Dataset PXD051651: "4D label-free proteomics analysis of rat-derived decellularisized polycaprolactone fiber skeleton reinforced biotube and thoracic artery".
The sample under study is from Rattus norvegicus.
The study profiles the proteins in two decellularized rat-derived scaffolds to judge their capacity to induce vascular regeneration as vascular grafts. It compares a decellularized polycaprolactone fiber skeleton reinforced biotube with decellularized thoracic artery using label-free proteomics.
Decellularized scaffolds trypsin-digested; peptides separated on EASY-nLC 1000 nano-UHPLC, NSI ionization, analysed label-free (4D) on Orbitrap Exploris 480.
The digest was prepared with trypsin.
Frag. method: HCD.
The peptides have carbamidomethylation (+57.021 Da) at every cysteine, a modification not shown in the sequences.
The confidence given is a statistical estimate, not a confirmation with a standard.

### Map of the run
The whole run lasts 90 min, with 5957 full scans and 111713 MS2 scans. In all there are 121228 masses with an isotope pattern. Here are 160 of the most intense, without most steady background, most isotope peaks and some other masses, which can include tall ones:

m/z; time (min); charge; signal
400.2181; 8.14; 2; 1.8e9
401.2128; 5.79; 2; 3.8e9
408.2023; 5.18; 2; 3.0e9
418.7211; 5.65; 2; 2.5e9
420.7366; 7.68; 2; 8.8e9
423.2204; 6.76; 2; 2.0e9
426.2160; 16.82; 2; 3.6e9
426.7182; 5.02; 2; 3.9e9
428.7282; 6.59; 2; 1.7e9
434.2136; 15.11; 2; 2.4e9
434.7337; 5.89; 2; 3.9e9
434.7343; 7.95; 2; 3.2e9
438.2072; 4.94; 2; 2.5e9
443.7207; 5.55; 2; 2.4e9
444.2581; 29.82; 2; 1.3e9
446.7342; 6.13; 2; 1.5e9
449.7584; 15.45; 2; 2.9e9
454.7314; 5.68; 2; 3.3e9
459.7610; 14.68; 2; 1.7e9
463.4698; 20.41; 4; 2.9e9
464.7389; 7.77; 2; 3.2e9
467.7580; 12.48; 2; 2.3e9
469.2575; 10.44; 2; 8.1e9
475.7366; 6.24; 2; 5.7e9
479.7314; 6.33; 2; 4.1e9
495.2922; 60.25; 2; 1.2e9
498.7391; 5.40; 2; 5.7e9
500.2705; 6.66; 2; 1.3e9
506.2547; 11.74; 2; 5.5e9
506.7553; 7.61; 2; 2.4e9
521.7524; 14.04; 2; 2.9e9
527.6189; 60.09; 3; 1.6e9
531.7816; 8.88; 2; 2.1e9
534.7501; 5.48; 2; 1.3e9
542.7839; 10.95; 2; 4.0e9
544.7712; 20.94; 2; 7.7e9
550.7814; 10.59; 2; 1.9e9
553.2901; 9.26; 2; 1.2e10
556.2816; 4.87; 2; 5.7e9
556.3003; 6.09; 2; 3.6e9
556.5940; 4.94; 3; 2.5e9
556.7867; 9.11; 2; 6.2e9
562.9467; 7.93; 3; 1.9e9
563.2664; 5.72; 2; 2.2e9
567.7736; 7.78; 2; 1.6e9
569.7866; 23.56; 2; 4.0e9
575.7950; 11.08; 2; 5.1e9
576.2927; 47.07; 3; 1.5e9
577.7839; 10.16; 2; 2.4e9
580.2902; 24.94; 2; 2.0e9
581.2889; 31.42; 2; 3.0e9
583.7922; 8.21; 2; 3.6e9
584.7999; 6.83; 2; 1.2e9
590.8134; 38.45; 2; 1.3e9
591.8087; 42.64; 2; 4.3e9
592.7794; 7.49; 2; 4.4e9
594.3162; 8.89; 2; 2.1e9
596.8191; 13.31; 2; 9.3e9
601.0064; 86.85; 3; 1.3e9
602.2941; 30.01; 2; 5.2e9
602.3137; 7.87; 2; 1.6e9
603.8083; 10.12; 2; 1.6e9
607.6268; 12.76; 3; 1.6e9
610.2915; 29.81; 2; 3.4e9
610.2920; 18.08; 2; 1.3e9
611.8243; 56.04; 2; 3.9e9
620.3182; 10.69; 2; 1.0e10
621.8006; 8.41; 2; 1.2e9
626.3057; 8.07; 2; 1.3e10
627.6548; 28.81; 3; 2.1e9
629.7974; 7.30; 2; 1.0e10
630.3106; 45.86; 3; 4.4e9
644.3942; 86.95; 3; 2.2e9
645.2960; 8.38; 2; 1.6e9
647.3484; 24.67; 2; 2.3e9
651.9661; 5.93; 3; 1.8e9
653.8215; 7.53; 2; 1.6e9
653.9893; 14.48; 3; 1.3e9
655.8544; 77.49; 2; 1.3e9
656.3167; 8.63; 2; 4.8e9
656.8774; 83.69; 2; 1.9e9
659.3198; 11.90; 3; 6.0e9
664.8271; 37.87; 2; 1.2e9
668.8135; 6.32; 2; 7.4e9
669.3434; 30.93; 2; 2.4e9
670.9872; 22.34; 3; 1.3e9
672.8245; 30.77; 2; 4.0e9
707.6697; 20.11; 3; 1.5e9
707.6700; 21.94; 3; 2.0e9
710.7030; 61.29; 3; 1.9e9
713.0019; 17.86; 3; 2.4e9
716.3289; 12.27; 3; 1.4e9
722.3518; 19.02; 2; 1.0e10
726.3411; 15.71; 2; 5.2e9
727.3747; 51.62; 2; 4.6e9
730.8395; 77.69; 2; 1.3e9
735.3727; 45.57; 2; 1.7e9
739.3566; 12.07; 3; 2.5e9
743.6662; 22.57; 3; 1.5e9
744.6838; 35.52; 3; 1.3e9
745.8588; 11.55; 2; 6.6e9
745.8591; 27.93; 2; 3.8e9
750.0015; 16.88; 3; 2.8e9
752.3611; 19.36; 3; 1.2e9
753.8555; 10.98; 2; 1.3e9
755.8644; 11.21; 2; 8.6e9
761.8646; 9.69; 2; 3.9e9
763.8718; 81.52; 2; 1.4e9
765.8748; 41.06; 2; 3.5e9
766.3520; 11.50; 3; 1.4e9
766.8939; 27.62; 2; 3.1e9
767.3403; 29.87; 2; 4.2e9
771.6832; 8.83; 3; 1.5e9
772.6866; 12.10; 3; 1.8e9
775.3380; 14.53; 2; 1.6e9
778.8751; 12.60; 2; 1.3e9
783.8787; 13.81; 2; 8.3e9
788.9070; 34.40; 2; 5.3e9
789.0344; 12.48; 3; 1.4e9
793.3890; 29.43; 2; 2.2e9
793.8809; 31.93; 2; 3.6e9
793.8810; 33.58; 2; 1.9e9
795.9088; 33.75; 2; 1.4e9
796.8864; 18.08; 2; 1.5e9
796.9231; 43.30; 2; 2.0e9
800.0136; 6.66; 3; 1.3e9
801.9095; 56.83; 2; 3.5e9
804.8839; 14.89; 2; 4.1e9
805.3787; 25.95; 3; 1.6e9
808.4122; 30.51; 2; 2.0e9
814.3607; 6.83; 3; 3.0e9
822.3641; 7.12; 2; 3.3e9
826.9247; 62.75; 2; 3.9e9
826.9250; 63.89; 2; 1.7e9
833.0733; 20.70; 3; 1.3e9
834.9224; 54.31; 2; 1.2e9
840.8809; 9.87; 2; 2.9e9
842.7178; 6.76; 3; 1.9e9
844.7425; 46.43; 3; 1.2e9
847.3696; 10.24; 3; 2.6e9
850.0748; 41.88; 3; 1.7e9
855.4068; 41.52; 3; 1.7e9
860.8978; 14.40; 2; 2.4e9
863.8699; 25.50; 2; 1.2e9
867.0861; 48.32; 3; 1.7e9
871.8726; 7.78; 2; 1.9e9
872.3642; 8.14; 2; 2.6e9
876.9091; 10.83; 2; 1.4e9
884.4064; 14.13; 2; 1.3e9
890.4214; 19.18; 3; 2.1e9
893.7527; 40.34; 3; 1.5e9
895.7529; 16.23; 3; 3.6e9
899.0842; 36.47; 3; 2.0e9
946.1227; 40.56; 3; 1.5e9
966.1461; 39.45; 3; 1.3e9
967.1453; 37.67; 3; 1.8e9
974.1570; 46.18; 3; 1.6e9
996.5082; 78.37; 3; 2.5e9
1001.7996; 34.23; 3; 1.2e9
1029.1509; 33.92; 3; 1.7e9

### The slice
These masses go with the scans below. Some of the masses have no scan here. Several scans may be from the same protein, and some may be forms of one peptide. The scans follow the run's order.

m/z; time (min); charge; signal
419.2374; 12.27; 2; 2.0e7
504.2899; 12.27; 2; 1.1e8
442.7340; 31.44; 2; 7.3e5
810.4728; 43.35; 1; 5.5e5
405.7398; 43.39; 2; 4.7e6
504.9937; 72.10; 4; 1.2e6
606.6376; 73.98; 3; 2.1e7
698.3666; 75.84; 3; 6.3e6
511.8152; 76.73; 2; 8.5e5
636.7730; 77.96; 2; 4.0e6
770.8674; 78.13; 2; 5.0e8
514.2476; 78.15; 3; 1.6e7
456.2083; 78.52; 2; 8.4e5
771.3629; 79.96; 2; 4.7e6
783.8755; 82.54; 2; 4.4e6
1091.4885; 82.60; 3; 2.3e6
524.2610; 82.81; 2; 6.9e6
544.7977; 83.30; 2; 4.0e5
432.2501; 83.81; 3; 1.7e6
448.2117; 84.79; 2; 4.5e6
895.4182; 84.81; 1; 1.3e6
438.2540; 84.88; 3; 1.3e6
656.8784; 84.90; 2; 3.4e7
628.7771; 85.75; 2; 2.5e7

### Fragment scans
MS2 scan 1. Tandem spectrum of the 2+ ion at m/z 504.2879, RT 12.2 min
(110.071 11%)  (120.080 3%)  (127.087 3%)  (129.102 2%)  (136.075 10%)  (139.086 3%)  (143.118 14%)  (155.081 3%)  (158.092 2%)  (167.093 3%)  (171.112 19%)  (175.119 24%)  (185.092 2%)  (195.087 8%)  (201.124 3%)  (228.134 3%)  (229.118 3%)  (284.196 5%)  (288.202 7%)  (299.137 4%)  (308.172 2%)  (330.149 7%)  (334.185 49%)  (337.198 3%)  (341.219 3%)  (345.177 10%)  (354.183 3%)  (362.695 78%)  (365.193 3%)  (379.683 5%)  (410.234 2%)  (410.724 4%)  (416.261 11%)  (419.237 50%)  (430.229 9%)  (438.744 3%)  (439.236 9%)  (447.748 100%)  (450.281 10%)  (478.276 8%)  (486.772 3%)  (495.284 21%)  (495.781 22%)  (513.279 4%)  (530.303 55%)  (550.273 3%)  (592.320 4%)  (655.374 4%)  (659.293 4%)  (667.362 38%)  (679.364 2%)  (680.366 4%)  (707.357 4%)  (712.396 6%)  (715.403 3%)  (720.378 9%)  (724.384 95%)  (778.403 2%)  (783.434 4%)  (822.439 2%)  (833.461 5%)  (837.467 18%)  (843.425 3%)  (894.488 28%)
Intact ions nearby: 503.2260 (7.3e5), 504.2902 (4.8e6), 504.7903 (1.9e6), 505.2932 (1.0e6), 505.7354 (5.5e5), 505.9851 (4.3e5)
Fragment ions:
mz,ion
175.119,y1
288.202,y2
416.261,y3
530.303,y4
667.362,y5
334.185,y5^2
724.384,y6
362.695,y6^2
837.467,y7
419.237,y7^2
894.488,y8
447.748,y8^2
171.112,b2
284.196,b3
341.219,b4
478.276,b5
592.320,b6
720.378,b7
833.461,b8
158.092,y1-17
513.279,y4-17
707.357,y6-17
354.183,y6-17^2
410.724,y7-17^2
439.236,y8-17^2
143.118,a2
450.281,a5
495.284,p-18^2
495.781,p-17^2
167.093,GH-28 internal
195.087,GH internal
228.134,GLG internal
308.172,LGH internal
365.193,GLGH internal
110.071,Imm-H
Top hit: LGLGHNQIR - 90%
Source protein: Biglycan (Bgn, P47853)

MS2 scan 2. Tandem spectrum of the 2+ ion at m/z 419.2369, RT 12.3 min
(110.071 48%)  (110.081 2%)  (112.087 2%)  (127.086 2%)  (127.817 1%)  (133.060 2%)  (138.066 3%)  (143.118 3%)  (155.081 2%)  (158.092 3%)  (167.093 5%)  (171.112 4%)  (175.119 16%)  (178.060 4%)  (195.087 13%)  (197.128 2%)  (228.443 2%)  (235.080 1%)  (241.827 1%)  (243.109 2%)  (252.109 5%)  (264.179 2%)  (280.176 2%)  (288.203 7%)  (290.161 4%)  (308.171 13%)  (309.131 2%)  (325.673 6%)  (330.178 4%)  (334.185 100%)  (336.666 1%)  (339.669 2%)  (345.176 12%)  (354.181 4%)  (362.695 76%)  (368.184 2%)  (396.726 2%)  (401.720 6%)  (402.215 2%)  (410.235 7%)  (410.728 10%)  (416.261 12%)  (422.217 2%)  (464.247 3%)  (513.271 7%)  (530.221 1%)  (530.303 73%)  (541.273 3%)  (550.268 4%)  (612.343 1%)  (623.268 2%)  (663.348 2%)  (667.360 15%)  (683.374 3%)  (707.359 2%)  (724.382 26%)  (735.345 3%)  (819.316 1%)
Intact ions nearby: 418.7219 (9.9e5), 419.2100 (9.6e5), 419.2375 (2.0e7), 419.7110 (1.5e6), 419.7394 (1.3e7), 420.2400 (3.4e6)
Relative to scan 1, the neutral mass is about 170.10 Da lighter. The two peak together, so the shorter may have broken off the longer in the ion source. The peaks in common include scan 1's y1, y2, y3, y4, y5, y5^2, y6 and y6^2. Moved by the same mass: that scan's b5 to 308.171 (b3 here), b6 to 422.217 (b4 here), b7 to 550.268 (b5 here).
Fragment ions:
mz,ion
175.119,y1
288.203,y2
416.261,y3
530.303,y4
667.360,y5
334.185,y5^2
724.382,y6
362.695,y6^2
171.112,b2
308.171,b3
422.217,b4
550.268,b5
158.092,y1-17
513.271,y4-17
325.673,y5-17^2
707.359,y6-17
354.181,y6-17^2
290.161,b3-18
143.118,a2
280.176,a3
410.235,p-18^2
410.728,p-17^2
167.093,GH-28 internal
195.087,GH internal
243.109,NQ internal
252.109,HN internal
309.131,GHN internal
110.071,Imm-H
112.087,Imm-R-17
Top hit: LGHNQIR - 99%
Source protein: Biglycan (Bgn, P47853)

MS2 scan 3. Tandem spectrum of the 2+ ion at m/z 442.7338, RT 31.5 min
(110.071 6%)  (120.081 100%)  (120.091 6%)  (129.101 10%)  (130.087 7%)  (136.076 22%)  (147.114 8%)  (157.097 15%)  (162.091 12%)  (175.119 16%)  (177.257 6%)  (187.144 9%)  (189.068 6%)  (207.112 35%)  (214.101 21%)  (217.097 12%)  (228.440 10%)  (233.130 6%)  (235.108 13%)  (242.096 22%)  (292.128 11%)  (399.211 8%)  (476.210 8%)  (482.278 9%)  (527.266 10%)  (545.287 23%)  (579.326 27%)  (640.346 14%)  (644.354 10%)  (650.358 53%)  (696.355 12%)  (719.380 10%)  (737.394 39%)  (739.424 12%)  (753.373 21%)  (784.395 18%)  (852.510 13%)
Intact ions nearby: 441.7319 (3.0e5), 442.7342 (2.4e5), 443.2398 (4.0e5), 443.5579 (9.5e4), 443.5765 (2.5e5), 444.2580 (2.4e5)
Fragment ions: no assignments
Top hit: no confident match
Several fragments fit a peptide of similar m/z: SPYQLVLQHSR, charge 3, m/z 443.24; its peaks: y1 175.119, y3 399.211, b4 476.210, y4 527.266, y6 739.424, y7 852.510

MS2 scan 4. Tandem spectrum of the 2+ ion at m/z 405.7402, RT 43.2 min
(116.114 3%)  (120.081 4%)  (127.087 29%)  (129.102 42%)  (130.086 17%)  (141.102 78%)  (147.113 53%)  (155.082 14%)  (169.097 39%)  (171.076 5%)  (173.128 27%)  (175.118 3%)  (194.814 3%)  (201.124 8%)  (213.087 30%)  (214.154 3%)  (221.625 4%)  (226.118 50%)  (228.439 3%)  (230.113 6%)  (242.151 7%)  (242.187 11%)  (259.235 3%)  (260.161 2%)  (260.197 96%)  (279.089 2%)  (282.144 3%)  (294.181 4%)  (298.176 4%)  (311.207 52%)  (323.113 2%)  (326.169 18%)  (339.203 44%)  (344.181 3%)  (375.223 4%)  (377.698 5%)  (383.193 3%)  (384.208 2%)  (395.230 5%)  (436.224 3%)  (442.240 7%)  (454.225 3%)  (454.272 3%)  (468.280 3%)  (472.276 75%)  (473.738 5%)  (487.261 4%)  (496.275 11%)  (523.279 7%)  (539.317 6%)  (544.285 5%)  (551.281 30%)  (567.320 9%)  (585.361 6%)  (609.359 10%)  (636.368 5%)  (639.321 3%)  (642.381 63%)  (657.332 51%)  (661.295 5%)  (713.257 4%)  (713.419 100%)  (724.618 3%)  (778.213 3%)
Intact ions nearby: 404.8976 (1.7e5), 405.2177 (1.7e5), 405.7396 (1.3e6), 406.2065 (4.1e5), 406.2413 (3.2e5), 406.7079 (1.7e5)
Fragment ions:
mz,ion
147.113,y1
260.197,y2
375.223,y3
472.276,y4
585.361,y5
642.381,y6
713.419,y7
169.097,b2
226.118,b3
339.203,b4
551.281,b6
129.102,y1-18
130.086,y1-17
242.187,y2-18
141.102,a2
311.207,a4
213.087,PD internal
242.151,AGL internal
326.169,LPD internal
383.193,GLPD internal
Top hit: PAGLPDLK - 99%
Source protein: Biglycan (Bgn, P47853)

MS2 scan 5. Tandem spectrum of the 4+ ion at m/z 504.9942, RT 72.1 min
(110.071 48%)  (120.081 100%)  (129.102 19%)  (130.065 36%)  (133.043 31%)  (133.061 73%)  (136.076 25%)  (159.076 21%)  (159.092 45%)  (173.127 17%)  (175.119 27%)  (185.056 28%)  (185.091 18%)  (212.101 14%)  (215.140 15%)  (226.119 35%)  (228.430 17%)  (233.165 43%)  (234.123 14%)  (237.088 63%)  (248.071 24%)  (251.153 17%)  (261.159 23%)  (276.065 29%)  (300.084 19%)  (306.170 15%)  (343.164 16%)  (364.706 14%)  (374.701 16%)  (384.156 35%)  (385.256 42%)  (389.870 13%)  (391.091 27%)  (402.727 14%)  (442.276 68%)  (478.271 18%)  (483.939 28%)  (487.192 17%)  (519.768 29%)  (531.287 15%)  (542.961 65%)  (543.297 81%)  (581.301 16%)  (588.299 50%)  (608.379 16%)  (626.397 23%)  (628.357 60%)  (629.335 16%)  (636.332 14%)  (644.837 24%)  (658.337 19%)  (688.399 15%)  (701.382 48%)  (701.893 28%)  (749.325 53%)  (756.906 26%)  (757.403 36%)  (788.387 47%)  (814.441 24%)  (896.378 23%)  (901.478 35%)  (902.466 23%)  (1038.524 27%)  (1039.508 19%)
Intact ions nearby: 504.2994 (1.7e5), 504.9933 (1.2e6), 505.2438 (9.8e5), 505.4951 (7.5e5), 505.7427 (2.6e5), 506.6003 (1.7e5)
Fragment ions:
mz,ion
175.119,y1
385.256,y3
442.276,y4
628.357,y5
788.387,y6
901.478,y7
1038.524,y8
519.768,y8^2
588.299,y9^2
644.837,y10^2
701.382,y11^2
542.961,y13^3
581.301,y14^3
276.065,b2
391.091,b3
306.170,y5-17^2
636.332,y10-17^2
248.071,a2
110.071,Imm-H
133.043,Imm-C(cam)
159.092,Imm-W
543.297,y13^3 isotope
Top hit: DCDPQLLHHLCWGPLR - 99%
Source protein: Phosphatidylinositol 4-kinase alpha (Pi4ka, O08662)

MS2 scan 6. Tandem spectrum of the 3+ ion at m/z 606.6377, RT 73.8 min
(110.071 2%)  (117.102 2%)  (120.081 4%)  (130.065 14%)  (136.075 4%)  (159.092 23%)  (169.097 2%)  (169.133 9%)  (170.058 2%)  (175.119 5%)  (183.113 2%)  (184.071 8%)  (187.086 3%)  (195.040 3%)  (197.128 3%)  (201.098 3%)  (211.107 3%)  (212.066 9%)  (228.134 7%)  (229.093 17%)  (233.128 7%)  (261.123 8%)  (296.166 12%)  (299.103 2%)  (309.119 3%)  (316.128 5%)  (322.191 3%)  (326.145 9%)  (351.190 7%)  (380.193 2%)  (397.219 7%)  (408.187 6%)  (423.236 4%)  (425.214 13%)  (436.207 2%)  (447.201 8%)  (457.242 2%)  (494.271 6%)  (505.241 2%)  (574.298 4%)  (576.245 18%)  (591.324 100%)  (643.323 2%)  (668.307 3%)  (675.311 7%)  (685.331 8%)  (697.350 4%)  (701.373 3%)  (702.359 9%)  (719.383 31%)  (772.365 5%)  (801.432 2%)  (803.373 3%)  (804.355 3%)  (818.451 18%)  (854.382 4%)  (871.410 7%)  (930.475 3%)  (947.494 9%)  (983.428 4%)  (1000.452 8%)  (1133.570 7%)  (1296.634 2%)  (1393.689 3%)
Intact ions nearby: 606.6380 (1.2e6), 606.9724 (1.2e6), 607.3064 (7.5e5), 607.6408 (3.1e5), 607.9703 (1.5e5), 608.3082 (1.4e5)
Fragment ions:
mz,ion
175.119,y1
423.236,y3
494.271,y4
591.324,y5
296.166,y5^2
719.383,y6
818.451,y7
947.494,y8
1133.570,y9
1296.634,y10
1393.689,y11
697.350,y11^2
229.093,b2
326.145,b3
425.214,b4
685.331,b6
871.410,b7
1000.452,b8
574.298,y5-17
701.373,y6-18
702.359,y6-17
351.190,y6-18^2
801.432,y7-17
930.475,y8-17
212.066,b2-17
309.119,b3-17
408.187,b4-17
505.241,b5-17
668.307,b6-17
854.382,b7-17
983.428,b8-17
201.098,a2
397.219,a4
169.097,PA internal
169.133,PV-28 internal
197.128,PV internal
228.134,VQ internal
233.128,PY-28 internal
261.123,PY internal
316.128,WE internal
447.201,PYW internal
457.242,PVPY internal
576.245,PYWE internal
643.323,PVPYW internal
675.311,PYWEV internal
772.365,PVPYWE internal
803.373,PYWEVQ internal
120.081,Imm-F
136.075,Imm-Y
159.092,Imm-W
Top hit: NNPVPYWEVQPATFR - 99%
Source protein: Biglycan (Bgn, P47853)

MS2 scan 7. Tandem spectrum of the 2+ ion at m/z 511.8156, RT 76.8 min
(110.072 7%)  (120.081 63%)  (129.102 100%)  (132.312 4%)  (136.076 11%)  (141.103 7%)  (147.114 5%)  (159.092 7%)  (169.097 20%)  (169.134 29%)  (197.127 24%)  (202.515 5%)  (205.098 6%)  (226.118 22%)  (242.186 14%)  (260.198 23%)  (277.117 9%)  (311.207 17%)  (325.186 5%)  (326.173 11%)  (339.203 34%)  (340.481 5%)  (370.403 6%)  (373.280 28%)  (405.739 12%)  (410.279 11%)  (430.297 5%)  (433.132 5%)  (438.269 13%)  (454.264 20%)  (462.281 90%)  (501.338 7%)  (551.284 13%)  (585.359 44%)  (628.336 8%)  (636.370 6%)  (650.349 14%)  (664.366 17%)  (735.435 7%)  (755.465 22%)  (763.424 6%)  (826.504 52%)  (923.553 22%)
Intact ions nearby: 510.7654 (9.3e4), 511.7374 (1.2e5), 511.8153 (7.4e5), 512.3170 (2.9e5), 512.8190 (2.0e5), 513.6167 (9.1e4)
Fragment ions:
mz,ion
260.198,y2
373.280,y3
585.359,y5
755.465,y7
826.504,y8
923.553,y9
462.281,y9^2
197.127,b2
325.186,b4
438.269,b5
650.349,b7
242.186,y2-18
169.134,a2
141.103,PA-28 internal
169.097,PA internal
226.118,PAG internal
326.173,LPD internal
339.203,PAGL internal
454.264,PDLK internal
551.284,PAGLPD internal
Top hit: VPAGLPDLKL - 99%
Source protein: Biglycan (Bgn, P47853)

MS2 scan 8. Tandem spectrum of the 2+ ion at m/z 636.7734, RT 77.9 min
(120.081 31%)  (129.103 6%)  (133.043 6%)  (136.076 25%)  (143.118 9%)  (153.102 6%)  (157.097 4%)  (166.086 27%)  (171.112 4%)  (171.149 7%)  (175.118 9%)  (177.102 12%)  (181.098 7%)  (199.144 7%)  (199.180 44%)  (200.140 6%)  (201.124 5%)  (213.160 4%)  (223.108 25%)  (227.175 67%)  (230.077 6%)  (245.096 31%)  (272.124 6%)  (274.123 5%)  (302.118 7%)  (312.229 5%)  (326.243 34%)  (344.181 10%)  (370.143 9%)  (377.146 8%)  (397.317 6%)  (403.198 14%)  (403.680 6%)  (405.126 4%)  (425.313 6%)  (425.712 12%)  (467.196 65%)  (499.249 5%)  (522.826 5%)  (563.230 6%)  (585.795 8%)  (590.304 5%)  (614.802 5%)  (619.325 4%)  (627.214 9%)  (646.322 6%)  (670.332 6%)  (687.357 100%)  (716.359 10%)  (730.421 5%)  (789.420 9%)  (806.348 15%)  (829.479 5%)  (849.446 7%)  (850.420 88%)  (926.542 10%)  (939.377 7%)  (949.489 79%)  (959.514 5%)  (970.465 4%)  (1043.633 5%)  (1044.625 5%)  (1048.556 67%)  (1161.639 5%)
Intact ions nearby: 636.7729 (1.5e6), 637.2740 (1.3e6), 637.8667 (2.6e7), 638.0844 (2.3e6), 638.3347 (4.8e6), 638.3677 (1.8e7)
Fragment ions:
mz,ion
166.086,y1
223.108,y2
370.143,y3
467.196,y4
157.097,b2
499.249,b5
646.322,b6
806.348,b7
403.198,y4-64
563.230,y5-64
129.103,a2
120.081,Imm-F
133.043,Imm-C(cam)
Top hit: VGINDFCPM(+15.99)GF - 90% / VGINDFCP(+15.99)MGF - 5%
These differ only in where the modification sits.
Source protein: Biglycan (Bgn, P47853)

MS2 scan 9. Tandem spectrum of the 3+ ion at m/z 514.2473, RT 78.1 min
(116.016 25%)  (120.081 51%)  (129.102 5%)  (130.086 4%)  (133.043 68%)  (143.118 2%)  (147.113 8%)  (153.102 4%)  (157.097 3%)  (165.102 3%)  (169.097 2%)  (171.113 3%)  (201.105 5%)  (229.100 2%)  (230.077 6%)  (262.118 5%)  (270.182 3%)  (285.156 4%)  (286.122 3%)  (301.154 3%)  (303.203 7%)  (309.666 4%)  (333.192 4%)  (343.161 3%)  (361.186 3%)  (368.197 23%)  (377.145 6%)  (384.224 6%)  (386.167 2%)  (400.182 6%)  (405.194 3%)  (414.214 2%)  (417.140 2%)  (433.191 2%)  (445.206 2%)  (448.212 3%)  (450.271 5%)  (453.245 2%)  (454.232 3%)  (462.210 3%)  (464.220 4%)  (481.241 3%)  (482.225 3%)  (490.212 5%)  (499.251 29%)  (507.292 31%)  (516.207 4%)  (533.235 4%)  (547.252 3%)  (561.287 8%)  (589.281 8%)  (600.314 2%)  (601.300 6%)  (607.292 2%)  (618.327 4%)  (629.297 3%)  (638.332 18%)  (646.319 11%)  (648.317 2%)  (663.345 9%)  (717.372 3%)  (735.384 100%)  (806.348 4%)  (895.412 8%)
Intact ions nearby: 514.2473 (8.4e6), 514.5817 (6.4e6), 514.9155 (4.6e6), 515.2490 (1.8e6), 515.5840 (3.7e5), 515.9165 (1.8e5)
Compared with scan 8, the neutral mass is about 268.19 Da heavier. Recurring here: scan 8's b2, b5, b6 and b7. Moved by the same mass: scan 8's y3 to 638.332 (y6 here), y4 to 735.384 (y7 here).
Fragment ions:
mz,ion
147.113,y1
303.203,y3
450.271,y4
507.292,y5
638.332,y6
735.384,y7
368.197,y7^2
895.412,y8
448.212,y8^2
157.097,b2
270.182,b3
384.224,b4
499.251,b5
646.319,b6
806.348,b7
130.086,y1-17
481.241,b5-18
482.225,b5-17
629.297,b6-17
129.102,a2
618.327,a6
143.118,GI-28 internal
171.113,GI internal
201.105,PM-28 internal
229.100,PM internal
230.077,ND internal
262.118,GFG internal
285.156,GIN internal
286.122,PMG internal
343.161,IND internal
361.186,GFGV internal
377.145,NDF internal
400.182,GIND internal
433.191,PMGF internal
490.212,PMGFG internal
589.281,PMGFGV internal
120.081,Imm-F
133.043,Imm-C(cam)
Top hit: VGINDFCPMGFGVK - 99%
Source protein: Biglycan (Bgn, P47853)

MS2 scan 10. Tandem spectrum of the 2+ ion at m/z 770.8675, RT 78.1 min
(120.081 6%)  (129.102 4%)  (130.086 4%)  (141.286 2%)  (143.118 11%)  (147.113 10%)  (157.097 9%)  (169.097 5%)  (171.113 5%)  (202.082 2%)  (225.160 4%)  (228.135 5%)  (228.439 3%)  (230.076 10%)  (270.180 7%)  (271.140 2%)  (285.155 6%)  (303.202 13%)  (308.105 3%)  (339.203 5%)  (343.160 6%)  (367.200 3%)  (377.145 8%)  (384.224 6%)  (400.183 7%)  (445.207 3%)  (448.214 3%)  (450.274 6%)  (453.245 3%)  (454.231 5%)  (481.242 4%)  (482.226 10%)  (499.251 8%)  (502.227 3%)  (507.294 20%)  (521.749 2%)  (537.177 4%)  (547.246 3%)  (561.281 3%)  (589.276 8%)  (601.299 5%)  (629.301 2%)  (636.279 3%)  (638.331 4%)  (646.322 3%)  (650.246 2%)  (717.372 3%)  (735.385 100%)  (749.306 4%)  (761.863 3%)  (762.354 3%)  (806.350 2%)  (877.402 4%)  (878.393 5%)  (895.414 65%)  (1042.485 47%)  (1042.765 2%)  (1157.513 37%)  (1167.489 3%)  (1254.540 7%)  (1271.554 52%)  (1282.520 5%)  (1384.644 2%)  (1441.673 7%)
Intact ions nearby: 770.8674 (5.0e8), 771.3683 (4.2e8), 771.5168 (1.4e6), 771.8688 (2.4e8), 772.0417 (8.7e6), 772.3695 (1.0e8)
The same neutral mass as scan 9, at another charge and at about the same time. Recurring here: scan 9's y1, y3, y4, y5, y6, y7, y8 and y8^2.
Fragment ions:
mz,ion
147.113,y1
303.202,y3
450.274,y4
507.294,y5
638.331,y6
735.385,y7
895.414,y8
448.214,y8^2
1042.485,y9
521.749,y9^2
1157.513,y10
1271.554,y11
636.279,y11^2
1384.644,y12
1441.673,y13
157.097,b2
270.180,b3
384.224,b4
499.251,b5
646.322,b6
806.350,b7
130.086,y1-17
878.393,y8-17
1254.540,y11-17
367.200,b4-17
481.242,b5-18
482.226,b5-17
629.301,b6-17
129.102,a2
761.863,p-18^2
762.354,p-17^2
143.118,GI-28 internal
171.113,GI internal
202.082,ND-28 internal
228.135,IN internal
230.076,ND internal
285.155,GIN internal
308.105,FC internal
343.160,IND internal
377.145,NDF internal
400.183,GIND internal
537.177,NDFC internal
589.276,PMGFGV internal
120.081,Imm-F
Top hit: VGINDFCPMGFGVK - 99%
Source protein: Biglycan (Bgn, P47853)

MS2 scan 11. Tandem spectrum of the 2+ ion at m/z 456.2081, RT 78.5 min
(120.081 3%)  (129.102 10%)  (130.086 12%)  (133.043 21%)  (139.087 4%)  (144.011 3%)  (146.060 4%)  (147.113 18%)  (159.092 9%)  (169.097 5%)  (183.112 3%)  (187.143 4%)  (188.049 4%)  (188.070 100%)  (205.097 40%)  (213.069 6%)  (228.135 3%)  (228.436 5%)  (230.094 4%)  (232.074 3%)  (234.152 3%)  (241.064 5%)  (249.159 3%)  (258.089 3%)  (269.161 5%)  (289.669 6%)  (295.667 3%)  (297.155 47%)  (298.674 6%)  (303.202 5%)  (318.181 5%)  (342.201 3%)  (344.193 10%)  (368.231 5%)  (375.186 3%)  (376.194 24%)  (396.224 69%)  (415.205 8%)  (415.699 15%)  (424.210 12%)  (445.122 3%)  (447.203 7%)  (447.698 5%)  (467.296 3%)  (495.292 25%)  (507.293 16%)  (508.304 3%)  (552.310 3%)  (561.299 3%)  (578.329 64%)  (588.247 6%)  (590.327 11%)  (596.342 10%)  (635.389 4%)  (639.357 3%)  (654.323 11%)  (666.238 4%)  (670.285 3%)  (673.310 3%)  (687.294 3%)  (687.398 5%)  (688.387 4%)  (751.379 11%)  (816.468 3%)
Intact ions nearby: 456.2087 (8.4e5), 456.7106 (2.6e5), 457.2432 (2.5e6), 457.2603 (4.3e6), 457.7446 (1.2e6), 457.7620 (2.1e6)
Against scan 9, the neutral mass is about 629.32 Da lighter. Recurring here: scan 9's y1, y3 and y5.
Fragment ions:
mz,ion
147.113,y1
303.202,y3
507.293,y5
654.323,y6
751.379,y7
376.194,y7^2
258.089,b2
666.238,b6
129.102,y1-18
130.086,y1-17
590.327,y6-64
344.193,y7-64^2
133.043,a1
230.094,a2
424.210,p-64^2
447.203,p-18^2
447.698,p-17^2
120.081,Imm-F
Top hit: CPM(+15.99)GFGVK - 99%
Source protein: Biglycan (Bgn, P47853)

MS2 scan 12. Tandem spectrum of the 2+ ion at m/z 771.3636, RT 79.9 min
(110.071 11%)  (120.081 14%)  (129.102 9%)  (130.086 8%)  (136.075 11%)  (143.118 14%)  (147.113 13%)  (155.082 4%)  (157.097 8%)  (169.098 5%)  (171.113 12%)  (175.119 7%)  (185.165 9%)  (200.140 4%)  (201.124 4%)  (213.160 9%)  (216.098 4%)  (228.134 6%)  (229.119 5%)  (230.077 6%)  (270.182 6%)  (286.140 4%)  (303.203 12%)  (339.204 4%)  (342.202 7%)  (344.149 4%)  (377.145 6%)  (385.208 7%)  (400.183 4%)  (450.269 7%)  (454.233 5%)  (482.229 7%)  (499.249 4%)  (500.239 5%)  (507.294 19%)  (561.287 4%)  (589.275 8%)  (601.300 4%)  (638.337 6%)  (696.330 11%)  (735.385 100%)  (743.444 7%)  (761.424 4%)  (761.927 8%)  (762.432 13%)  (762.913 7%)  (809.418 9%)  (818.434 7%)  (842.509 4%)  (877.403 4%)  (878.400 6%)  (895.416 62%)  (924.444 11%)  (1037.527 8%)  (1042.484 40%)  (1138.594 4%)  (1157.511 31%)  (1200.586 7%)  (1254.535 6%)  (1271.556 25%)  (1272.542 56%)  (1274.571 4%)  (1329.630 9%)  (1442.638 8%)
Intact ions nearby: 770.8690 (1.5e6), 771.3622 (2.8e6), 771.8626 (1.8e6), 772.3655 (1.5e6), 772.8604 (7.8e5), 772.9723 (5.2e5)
Relative to scan 10, the neutral mass is about 0.99 Da heavier. Recurring here: scan 10's y3, y4, y5, y6, y7, y8, y9 and y10. Shifted by that mass: scan 10's b4 to 385.208, b5 to 500.239, y11 to 1272.542, y13 to 1442.638.
Fragment ions:
mz,ion
147.113,y1
303.203,y3
450.269,y4
507.294,y5
638.337,y6
735.385,y7
895.416,y8
1042.484,y9
1157.511,y10
1272.542,y11
1442.638,y13
157.097,b2
270.182,b3
385.208,b4
500.239,b5
130.086,y1-17
878.400,y8-17
1254.535,y11-18
482.229,b5-18
129.102,a2
143.118,GI-28 internal
171.113,GI internal
201.124,IN(+0.98)-28 internal
229.119,IN(+0.98) internal
286.140,GIN(+0.98) internal
120.081,Imm-F
Top hit: VGIN(+0.98)DFCPMGFGVK - 85% / VGINDFCPMGFGVK picked at isotope +1 - 10%
The 1 Da shift has two readings: isotope or deamidation.
Source protein: Biglycan (Bgn, P47853)

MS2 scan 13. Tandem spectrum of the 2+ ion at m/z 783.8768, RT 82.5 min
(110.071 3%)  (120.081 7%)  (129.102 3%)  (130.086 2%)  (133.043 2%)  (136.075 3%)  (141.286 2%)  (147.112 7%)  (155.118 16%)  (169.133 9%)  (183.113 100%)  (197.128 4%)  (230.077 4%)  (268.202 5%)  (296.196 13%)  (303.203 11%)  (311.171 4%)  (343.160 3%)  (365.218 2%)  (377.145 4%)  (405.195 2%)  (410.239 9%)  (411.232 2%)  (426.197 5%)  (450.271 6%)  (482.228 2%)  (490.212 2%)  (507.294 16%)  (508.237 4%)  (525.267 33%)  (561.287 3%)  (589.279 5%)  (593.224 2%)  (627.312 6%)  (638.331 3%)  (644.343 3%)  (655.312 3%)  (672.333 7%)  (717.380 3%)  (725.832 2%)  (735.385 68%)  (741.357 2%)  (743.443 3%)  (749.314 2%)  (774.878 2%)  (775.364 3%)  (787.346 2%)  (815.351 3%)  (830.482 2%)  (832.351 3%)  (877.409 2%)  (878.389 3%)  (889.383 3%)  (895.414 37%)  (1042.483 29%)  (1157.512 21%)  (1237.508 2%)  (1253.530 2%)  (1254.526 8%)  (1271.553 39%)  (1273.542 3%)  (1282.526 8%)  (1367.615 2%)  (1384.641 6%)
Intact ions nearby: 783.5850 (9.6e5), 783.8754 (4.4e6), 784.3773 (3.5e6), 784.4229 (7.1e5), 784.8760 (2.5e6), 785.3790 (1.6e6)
Relative to scan 10, this peptide measures about 26.02 Da heavier. Shared peaks include scan 10's y5, y6, y7, y8, y9, y10, y11 and y12. Shifted by that mass: that scan's b2 to 183.113, b3 to 296.196, b4 to 410.239, b5 to 525.267, b6 to 672.333.
Fragment ions:
mz,ion
147.112,y1
303.203,y3
450.271,y4
507.294,y5
638.331,y6
735.385,y7
895.414,y8
1042.483,y9
1157.512,y10
1271.553,y11
1384.641,y12
183.113,b2
296.196,b3
410.239,b4
525.267,b5
672.333,b6
129.102,y1-18
130.086,y1-17
878.389,y8-17
1254.526,y11-17
1367.615,y12-17
508.237,b5-17
655.312,b6-17
155.118,a2
268.202,a3
644.343,a6
775.364,p-17^2
230.077,ND internal
343.160,IND internal
377.145,NDF internal
490.212,PMGFG internal
589.279,PMGFGV internal
120.081,Imm-F
133.043,Imm-C(cam)
Top hit: (+26.02)-VGINDFCPMGFGVK - 85%
Source protein: Biglycan (Bgn, P47853)

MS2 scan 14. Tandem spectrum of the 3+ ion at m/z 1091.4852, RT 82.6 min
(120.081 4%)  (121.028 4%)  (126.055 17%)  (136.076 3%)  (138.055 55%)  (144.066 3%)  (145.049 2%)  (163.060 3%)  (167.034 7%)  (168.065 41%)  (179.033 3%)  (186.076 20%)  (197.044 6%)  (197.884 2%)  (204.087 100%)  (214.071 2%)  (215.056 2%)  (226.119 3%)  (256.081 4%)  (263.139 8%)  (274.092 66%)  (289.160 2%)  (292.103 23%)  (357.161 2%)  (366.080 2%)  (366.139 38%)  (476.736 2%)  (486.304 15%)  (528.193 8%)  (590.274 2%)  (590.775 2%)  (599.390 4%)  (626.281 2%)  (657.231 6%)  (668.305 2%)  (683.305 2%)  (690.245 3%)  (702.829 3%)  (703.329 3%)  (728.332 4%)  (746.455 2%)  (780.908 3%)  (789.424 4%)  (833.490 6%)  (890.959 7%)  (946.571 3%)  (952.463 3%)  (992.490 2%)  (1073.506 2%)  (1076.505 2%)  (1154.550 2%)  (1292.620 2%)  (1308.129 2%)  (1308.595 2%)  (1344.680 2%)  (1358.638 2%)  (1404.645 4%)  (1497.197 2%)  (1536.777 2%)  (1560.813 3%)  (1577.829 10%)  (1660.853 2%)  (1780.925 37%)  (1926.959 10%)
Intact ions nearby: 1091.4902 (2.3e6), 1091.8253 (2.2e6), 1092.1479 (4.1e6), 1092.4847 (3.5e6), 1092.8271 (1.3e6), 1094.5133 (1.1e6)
Fragment ions:
mz,ion
486.304,y4
599.390,y5
746.455,y6
833.490,y7
946.571,y8
728.332,b7-17
138.055,ox HexNAc fragment
144.066,ox HexNAc fragment
168.065,ox HexNAc-2H2O
186.076,ox HexNAc-H2O
204.087,ox HexNAc
274.092,ox NeuAc-H2O
292.103,ox NeuAc
366.139,ox HexHexNAc
528.193,ox Hex2HexNAc
657.231,ox HexHexNAcNeuAc
789.424,Y0^2
890.959,Y1^2
992.490,Y2^2
1154.550,Y4^2
1577.829,Y0
1780.925,Y1
1926.959,Y1+Fuc
120.081,Imm-F
Top hit: MIEN(+1694.60)GSLSFLPTLR - 90%
Source protein: Biglycan (Bgn, P47853)

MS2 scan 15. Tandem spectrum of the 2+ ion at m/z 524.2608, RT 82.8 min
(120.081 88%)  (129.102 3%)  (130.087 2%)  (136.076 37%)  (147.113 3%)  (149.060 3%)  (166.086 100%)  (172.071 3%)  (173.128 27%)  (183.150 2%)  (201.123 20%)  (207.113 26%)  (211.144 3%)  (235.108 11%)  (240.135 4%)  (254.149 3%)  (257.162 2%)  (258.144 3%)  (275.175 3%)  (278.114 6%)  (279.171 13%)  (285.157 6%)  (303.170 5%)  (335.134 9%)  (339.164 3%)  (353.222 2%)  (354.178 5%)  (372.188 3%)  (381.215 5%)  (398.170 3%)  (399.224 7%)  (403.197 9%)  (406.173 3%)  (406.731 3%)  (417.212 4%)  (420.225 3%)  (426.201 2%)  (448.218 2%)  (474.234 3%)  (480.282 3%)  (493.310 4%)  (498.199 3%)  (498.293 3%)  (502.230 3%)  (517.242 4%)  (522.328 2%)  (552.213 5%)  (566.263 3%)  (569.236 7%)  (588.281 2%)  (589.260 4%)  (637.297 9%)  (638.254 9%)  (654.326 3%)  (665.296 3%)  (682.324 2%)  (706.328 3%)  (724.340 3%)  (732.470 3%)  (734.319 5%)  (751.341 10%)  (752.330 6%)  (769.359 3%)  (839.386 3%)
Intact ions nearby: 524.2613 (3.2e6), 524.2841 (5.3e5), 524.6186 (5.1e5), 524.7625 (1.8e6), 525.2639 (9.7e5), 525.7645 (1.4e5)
Fragment ions:
mz,ion
166.086,y1
279.171,y2
235.108,b2
398.170,b3
569.236,b5
682.324,b6
769.359,b7
552.213,b5-17
665.296,b6-17
751.341,b7-18
752.330,b7-17
207.113,a2
654.326,a6
172.071,NG internal
173.128,IS-28 internal
201.123,IS internal
240.135,GIS-18 internal
258.144,GIS internal
278.114,YN internal
285.157,NGI internal
335.134,YNG internal
372.188,NGIS internal
448.218,YNGI internal
498.199,YYNG internal
120.081,Imm-F
136.076,Imm-Y
Top hit: AYYNGISLF - 99%
Source protein: Biglycan (Bgn, P47853)

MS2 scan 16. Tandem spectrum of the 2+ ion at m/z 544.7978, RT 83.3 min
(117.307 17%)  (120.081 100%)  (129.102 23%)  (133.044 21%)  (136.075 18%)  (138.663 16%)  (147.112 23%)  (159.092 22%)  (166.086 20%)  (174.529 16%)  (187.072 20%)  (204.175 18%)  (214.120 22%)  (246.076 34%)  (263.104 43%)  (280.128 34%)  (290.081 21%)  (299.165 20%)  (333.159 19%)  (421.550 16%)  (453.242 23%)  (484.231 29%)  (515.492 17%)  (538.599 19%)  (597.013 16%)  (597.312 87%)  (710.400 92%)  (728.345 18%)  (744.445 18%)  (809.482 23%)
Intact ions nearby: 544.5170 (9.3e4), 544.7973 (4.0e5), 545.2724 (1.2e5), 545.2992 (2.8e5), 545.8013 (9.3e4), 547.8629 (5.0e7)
Fragment ions:
mz,ion
166.086,y1
280.128,y2
484.231,b4
597.312,b5
299.165,b5^2
710.400,b6
809.482,b7
263.104,y2-17
214.120,VN internal
120.081,Imm-F
Top hit: HAQFLLVNF - 99%
Source protein: Phosphatidylinositol 4-kinase alpha (Pi4ka, O08662)

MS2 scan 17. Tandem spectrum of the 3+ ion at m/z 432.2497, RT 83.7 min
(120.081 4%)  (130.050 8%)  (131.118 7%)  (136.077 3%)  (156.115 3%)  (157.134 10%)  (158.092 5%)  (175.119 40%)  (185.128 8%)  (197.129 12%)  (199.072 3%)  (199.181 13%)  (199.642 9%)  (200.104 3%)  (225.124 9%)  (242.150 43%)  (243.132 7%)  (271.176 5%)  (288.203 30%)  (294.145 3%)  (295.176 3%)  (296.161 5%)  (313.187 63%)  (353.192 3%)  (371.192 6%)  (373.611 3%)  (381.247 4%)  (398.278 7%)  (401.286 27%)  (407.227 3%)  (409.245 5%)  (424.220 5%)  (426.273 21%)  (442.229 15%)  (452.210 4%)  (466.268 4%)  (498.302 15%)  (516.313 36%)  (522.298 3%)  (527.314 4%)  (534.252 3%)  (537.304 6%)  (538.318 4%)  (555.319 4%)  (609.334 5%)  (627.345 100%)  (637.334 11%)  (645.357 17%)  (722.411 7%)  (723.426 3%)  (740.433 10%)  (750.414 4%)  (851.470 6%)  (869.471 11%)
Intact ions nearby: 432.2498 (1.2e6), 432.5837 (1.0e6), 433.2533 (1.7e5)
Fragment ions:
mz,ion
175.119,y1
288.203,y2
401.286,y3
516.313,y4
627.345,y5
740.433,y6
869.471,y7
242.150,b2
313.187,b3
426.273,b4
555.319,b5
158.092,y1-17
271.176,y2-17
498.302,y4-18
609.334,y5-18
722.411,y6-18
851.470,y7-18
225.124,b2-17
295.176,b3-18
296.161,b3-17
409.245,b4-17
537.304,b5-18
398.278,a4
157.134,AI-28 internal
185.128,AI internal
200.104,QA internal
243.132,IE internal
442.229,QAIE internal
Top hit: IQAIELE(-18.01)DLLR - 75% / IQAIELED(-18.01)LLR - 15%
These differ only in where the modification sits.
Source protein: Biglycan (Bgn, P47853)

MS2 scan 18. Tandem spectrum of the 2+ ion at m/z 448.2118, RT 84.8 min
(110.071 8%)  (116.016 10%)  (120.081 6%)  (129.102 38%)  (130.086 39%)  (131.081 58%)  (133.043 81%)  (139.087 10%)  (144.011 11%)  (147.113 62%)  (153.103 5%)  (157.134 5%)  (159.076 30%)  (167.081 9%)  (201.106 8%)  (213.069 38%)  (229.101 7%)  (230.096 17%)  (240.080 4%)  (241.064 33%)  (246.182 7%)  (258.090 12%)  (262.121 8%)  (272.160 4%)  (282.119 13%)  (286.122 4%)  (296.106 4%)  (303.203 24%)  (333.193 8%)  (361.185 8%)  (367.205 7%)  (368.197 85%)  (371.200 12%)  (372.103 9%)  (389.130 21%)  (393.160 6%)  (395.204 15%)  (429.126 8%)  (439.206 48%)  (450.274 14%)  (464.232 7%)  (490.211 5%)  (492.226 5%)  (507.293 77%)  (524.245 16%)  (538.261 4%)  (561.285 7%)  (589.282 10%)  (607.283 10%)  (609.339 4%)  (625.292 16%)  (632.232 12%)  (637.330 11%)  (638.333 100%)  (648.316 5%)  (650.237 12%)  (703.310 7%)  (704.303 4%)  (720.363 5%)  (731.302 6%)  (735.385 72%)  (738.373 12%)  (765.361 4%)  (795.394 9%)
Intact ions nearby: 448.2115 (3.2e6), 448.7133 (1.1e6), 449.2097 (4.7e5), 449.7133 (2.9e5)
Compared with scan 11, the neutral mass is about 15.99 Da lighter. Shared peaks include scan 11's b2, y1, y3 and y5. Moved by the same mass, divided by the ion's charge: that scan's b6 to 650.237, y6 to 638.333, y7 to 735.385, y7^2 to 368.197.
Fragment ions:
mz,ion
147.113,y1
246.182,y2
303.203,y3
450.274,y4
507.293,y5
638.333,y6
735.385,y7
368.197,y7^2
258.090,b2
389.130,b3
650.237,b6
129.102,y1-18
130.086,y1-17
240.080,b2-18
632.232,b6-18
731.302,b7-18
133.043,a1
230.096,a2
439.206,p-18^2
201.106,PM-28 internal
229.101,PM internal
262.121,GFG internal
286.122,PMG internal
361.185,GFGV internal
393.160,MGFG internal
490.211,PMGFG internal
589.282,PMGFGV internal
120.081,Imm-F
Top hit: CPMGFGVK - 99%
Source protein: Biglycan (Bgn, P47853)

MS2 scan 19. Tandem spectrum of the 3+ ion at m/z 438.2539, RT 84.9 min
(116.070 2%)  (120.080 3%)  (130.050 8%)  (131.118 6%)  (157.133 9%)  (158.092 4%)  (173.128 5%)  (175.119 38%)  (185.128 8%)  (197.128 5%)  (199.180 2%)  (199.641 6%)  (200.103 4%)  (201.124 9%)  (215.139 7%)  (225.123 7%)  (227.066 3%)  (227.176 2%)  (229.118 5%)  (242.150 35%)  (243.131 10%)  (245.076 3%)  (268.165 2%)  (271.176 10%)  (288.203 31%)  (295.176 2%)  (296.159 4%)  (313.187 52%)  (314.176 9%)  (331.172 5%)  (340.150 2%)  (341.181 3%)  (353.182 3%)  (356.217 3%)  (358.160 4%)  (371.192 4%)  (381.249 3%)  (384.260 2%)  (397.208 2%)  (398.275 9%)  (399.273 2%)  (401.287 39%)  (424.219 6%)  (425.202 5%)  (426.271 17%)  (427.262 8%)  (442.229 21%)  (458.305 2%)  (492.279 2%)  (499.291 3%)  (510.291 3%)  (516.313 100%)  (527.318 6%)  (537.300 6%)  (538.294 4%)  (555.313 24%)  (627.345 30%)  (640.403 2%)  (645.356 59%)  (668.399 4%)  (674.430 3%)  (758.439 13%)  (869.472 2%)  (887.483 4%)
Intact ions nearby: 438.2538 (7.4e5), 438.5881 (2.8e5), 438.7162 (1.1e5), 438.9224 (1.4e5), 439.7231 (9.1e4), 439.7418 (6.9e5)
Fragment ions:
mz,ion
175.119,y1
288.203,y2
401.287,y3
516.313,y4
645.356,y5
758.439,y6
887.483,y7
242.150,b2
313.187,b3
426.271,b4
555.313,b5
668.399,b6
158.092,y1-17
271.176,y2-17
384.260,y3-17
499.291,y4-17
627.345,y5-18
314.176,y5-18^2
869.472,y7-18
492.279,y8-17^2
225.123,b2-17
295.176,b3-18
296.159,b3-17
537.300,b5-18
398.275,a4
527.318,a5
640.403,a6
157.133,AI-28 internal
185.128,AI internal
199.180,LL-28 internal
200.103,QA internal
201.124,DL-28 internal
227.066,ED-18 internal
227.176,LL internal
229.118,DL internal
245.076,ED internal
340.150,LED-18 internal
356.217,IEL internal
358.160,LED internal
442.229,QAIE internal
Top hit: IQAIELEDLLR - 99%
Source protein: Biglycan (Bgn, P47853)

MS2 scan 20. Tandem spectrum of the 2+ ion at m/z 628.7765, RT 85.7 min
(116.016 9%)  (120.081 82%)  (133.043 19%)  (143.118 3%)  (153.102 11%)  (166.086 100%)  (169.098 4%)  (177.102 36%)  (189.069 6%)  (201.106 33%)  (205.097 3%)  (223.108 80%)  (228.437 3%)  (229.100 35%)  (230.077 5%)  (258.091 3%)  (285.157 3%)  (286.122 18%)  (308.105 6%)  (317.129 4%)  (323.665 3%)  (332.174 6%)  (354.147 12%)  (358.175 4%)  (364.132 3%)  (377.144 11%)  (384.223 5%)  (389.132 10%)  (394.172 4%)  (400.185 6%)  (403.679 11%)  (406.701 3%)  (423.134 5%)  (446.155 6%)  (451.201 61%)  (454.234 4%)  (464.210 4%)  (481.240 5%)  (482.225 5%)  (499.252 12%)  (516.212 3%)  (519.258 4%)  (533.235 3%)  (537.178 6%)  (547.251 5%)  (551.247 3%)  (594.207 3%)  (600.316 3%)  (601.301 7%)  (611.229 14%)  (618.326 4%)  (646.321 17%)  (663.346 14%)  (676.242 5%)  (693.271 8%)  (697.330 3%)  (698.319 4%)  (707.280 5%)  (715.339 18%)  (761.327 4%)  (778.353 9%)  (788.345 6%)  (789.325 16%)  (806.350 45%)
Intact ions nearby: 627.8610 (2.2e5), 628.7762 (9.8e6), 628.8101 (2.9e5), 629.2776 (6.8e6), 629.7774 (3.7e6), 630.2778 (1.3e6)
Compared with scan 8, the neutral mass is about 15.99 Da lighter. Shared peaks include that scan's b5, b6, b7, y1 and y2. Shifted by that mass: scan 8's y3 to 354.147, y4 to 451.201.
Fragment ions:
mz,ion
166.086,y1
223.108,y2
354.147,y3
451.201,y4
611.229,y5
384.223,b4
499.252,b5
646.321,b6
806.350,b7
205.097,y2-18
481.240,b5-18
482.225,b5-17
788.345,b7-18
789.325,b7-17
618.326,a6
778.353,a7
189.069,MG internal
201.106,PM-28 internal
229.100,PM internal
230.077,ND internal
258.091,CP internal
285.157,GIN internal
286.122,PMG internal
308.105,FC internal
377.144,NDF internal
389.132,CPM internal
400.185,GIND internal
423.134,DFC internal
446.155,CPMG internal
537.178,NDFC internal
120.081,Imm-F
133.043,Imm-C(cam)
Top hit: VGINDFCPMGF - 99%
Source protein: Biglycan (Bgn, P47853)

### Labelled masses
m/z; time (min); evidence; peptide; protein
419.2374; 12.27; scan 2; LGHNQIR; Bgn
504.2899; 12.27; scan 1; LGLGHNQIR; Bgn
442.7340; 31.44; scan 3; unlabelled; -
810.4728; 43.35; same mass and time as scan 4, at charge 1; PAGLPDLK; Bgn
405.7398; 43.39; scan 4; PAGLPDLK; Bgn
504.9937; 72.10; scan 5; DCDPQLLHHLCWGPLR; Pi4ka
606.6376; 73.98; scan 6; NNPVPYWEVQPATFR; Bgn
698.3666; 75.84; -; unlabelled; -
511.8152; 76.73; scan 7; VPAGLPDLKL; Bgn
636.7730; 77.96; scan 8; VGINDFCPM(+15.99)GF (site uncertain); Bgn
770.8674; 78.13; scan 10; VGINDFCPMGFGVK; Bgn
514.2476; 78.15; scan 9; VGINDFCPMGFGVK; Bgn
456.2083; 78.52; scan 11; CPM(+15.99)GFGVK; Bgn
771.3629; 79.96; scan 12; VGIN(+0.98)DFCPMGFGVK; Bgn
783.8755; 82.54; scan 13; (+26.02)-VGINDFCPMGFGVK; Bgn
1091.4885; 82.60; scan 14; MIEN(+1694.60)GSLSFLPTLR; Bgn
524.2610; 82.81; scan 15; AYYNGISLF; Bgn
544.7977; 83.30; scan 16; HAQFLLVNF; Pi4ka
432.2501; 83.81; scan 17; IQAIELE(-18.01)DLLR (site uncertain); Bgn
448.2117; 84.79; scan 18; CPMGFGVK; Bgn
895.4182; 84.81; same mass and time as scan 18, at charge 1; CPMGFGVK; Bgn
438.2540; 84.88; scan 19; IQAIELEDLLR; Bgn
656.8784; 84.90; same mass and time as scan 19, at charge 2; IQAIELEDLLR; Bgn
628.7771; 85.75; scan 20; VGINDFCPMGF; Bgn

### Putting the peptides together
- Scans 1, 2, 4, 6, 7, 8, 9, 10, 11, 12, 13, 14, 15, 17, 18, 19 and 20: 11 peptides of Biglycan (Bgn, P47853). These scans cover residues 242-252, 259-281, 293-302, 316-329 and 331-354 of its 369 residues.
- Scans 5 and 16: 2 peptides of Phosphatidylinositol 4-kinase alpha (Pi4ka, O08662). These scans cover residues 961-969 and 1199-1214 of its 2096 residues.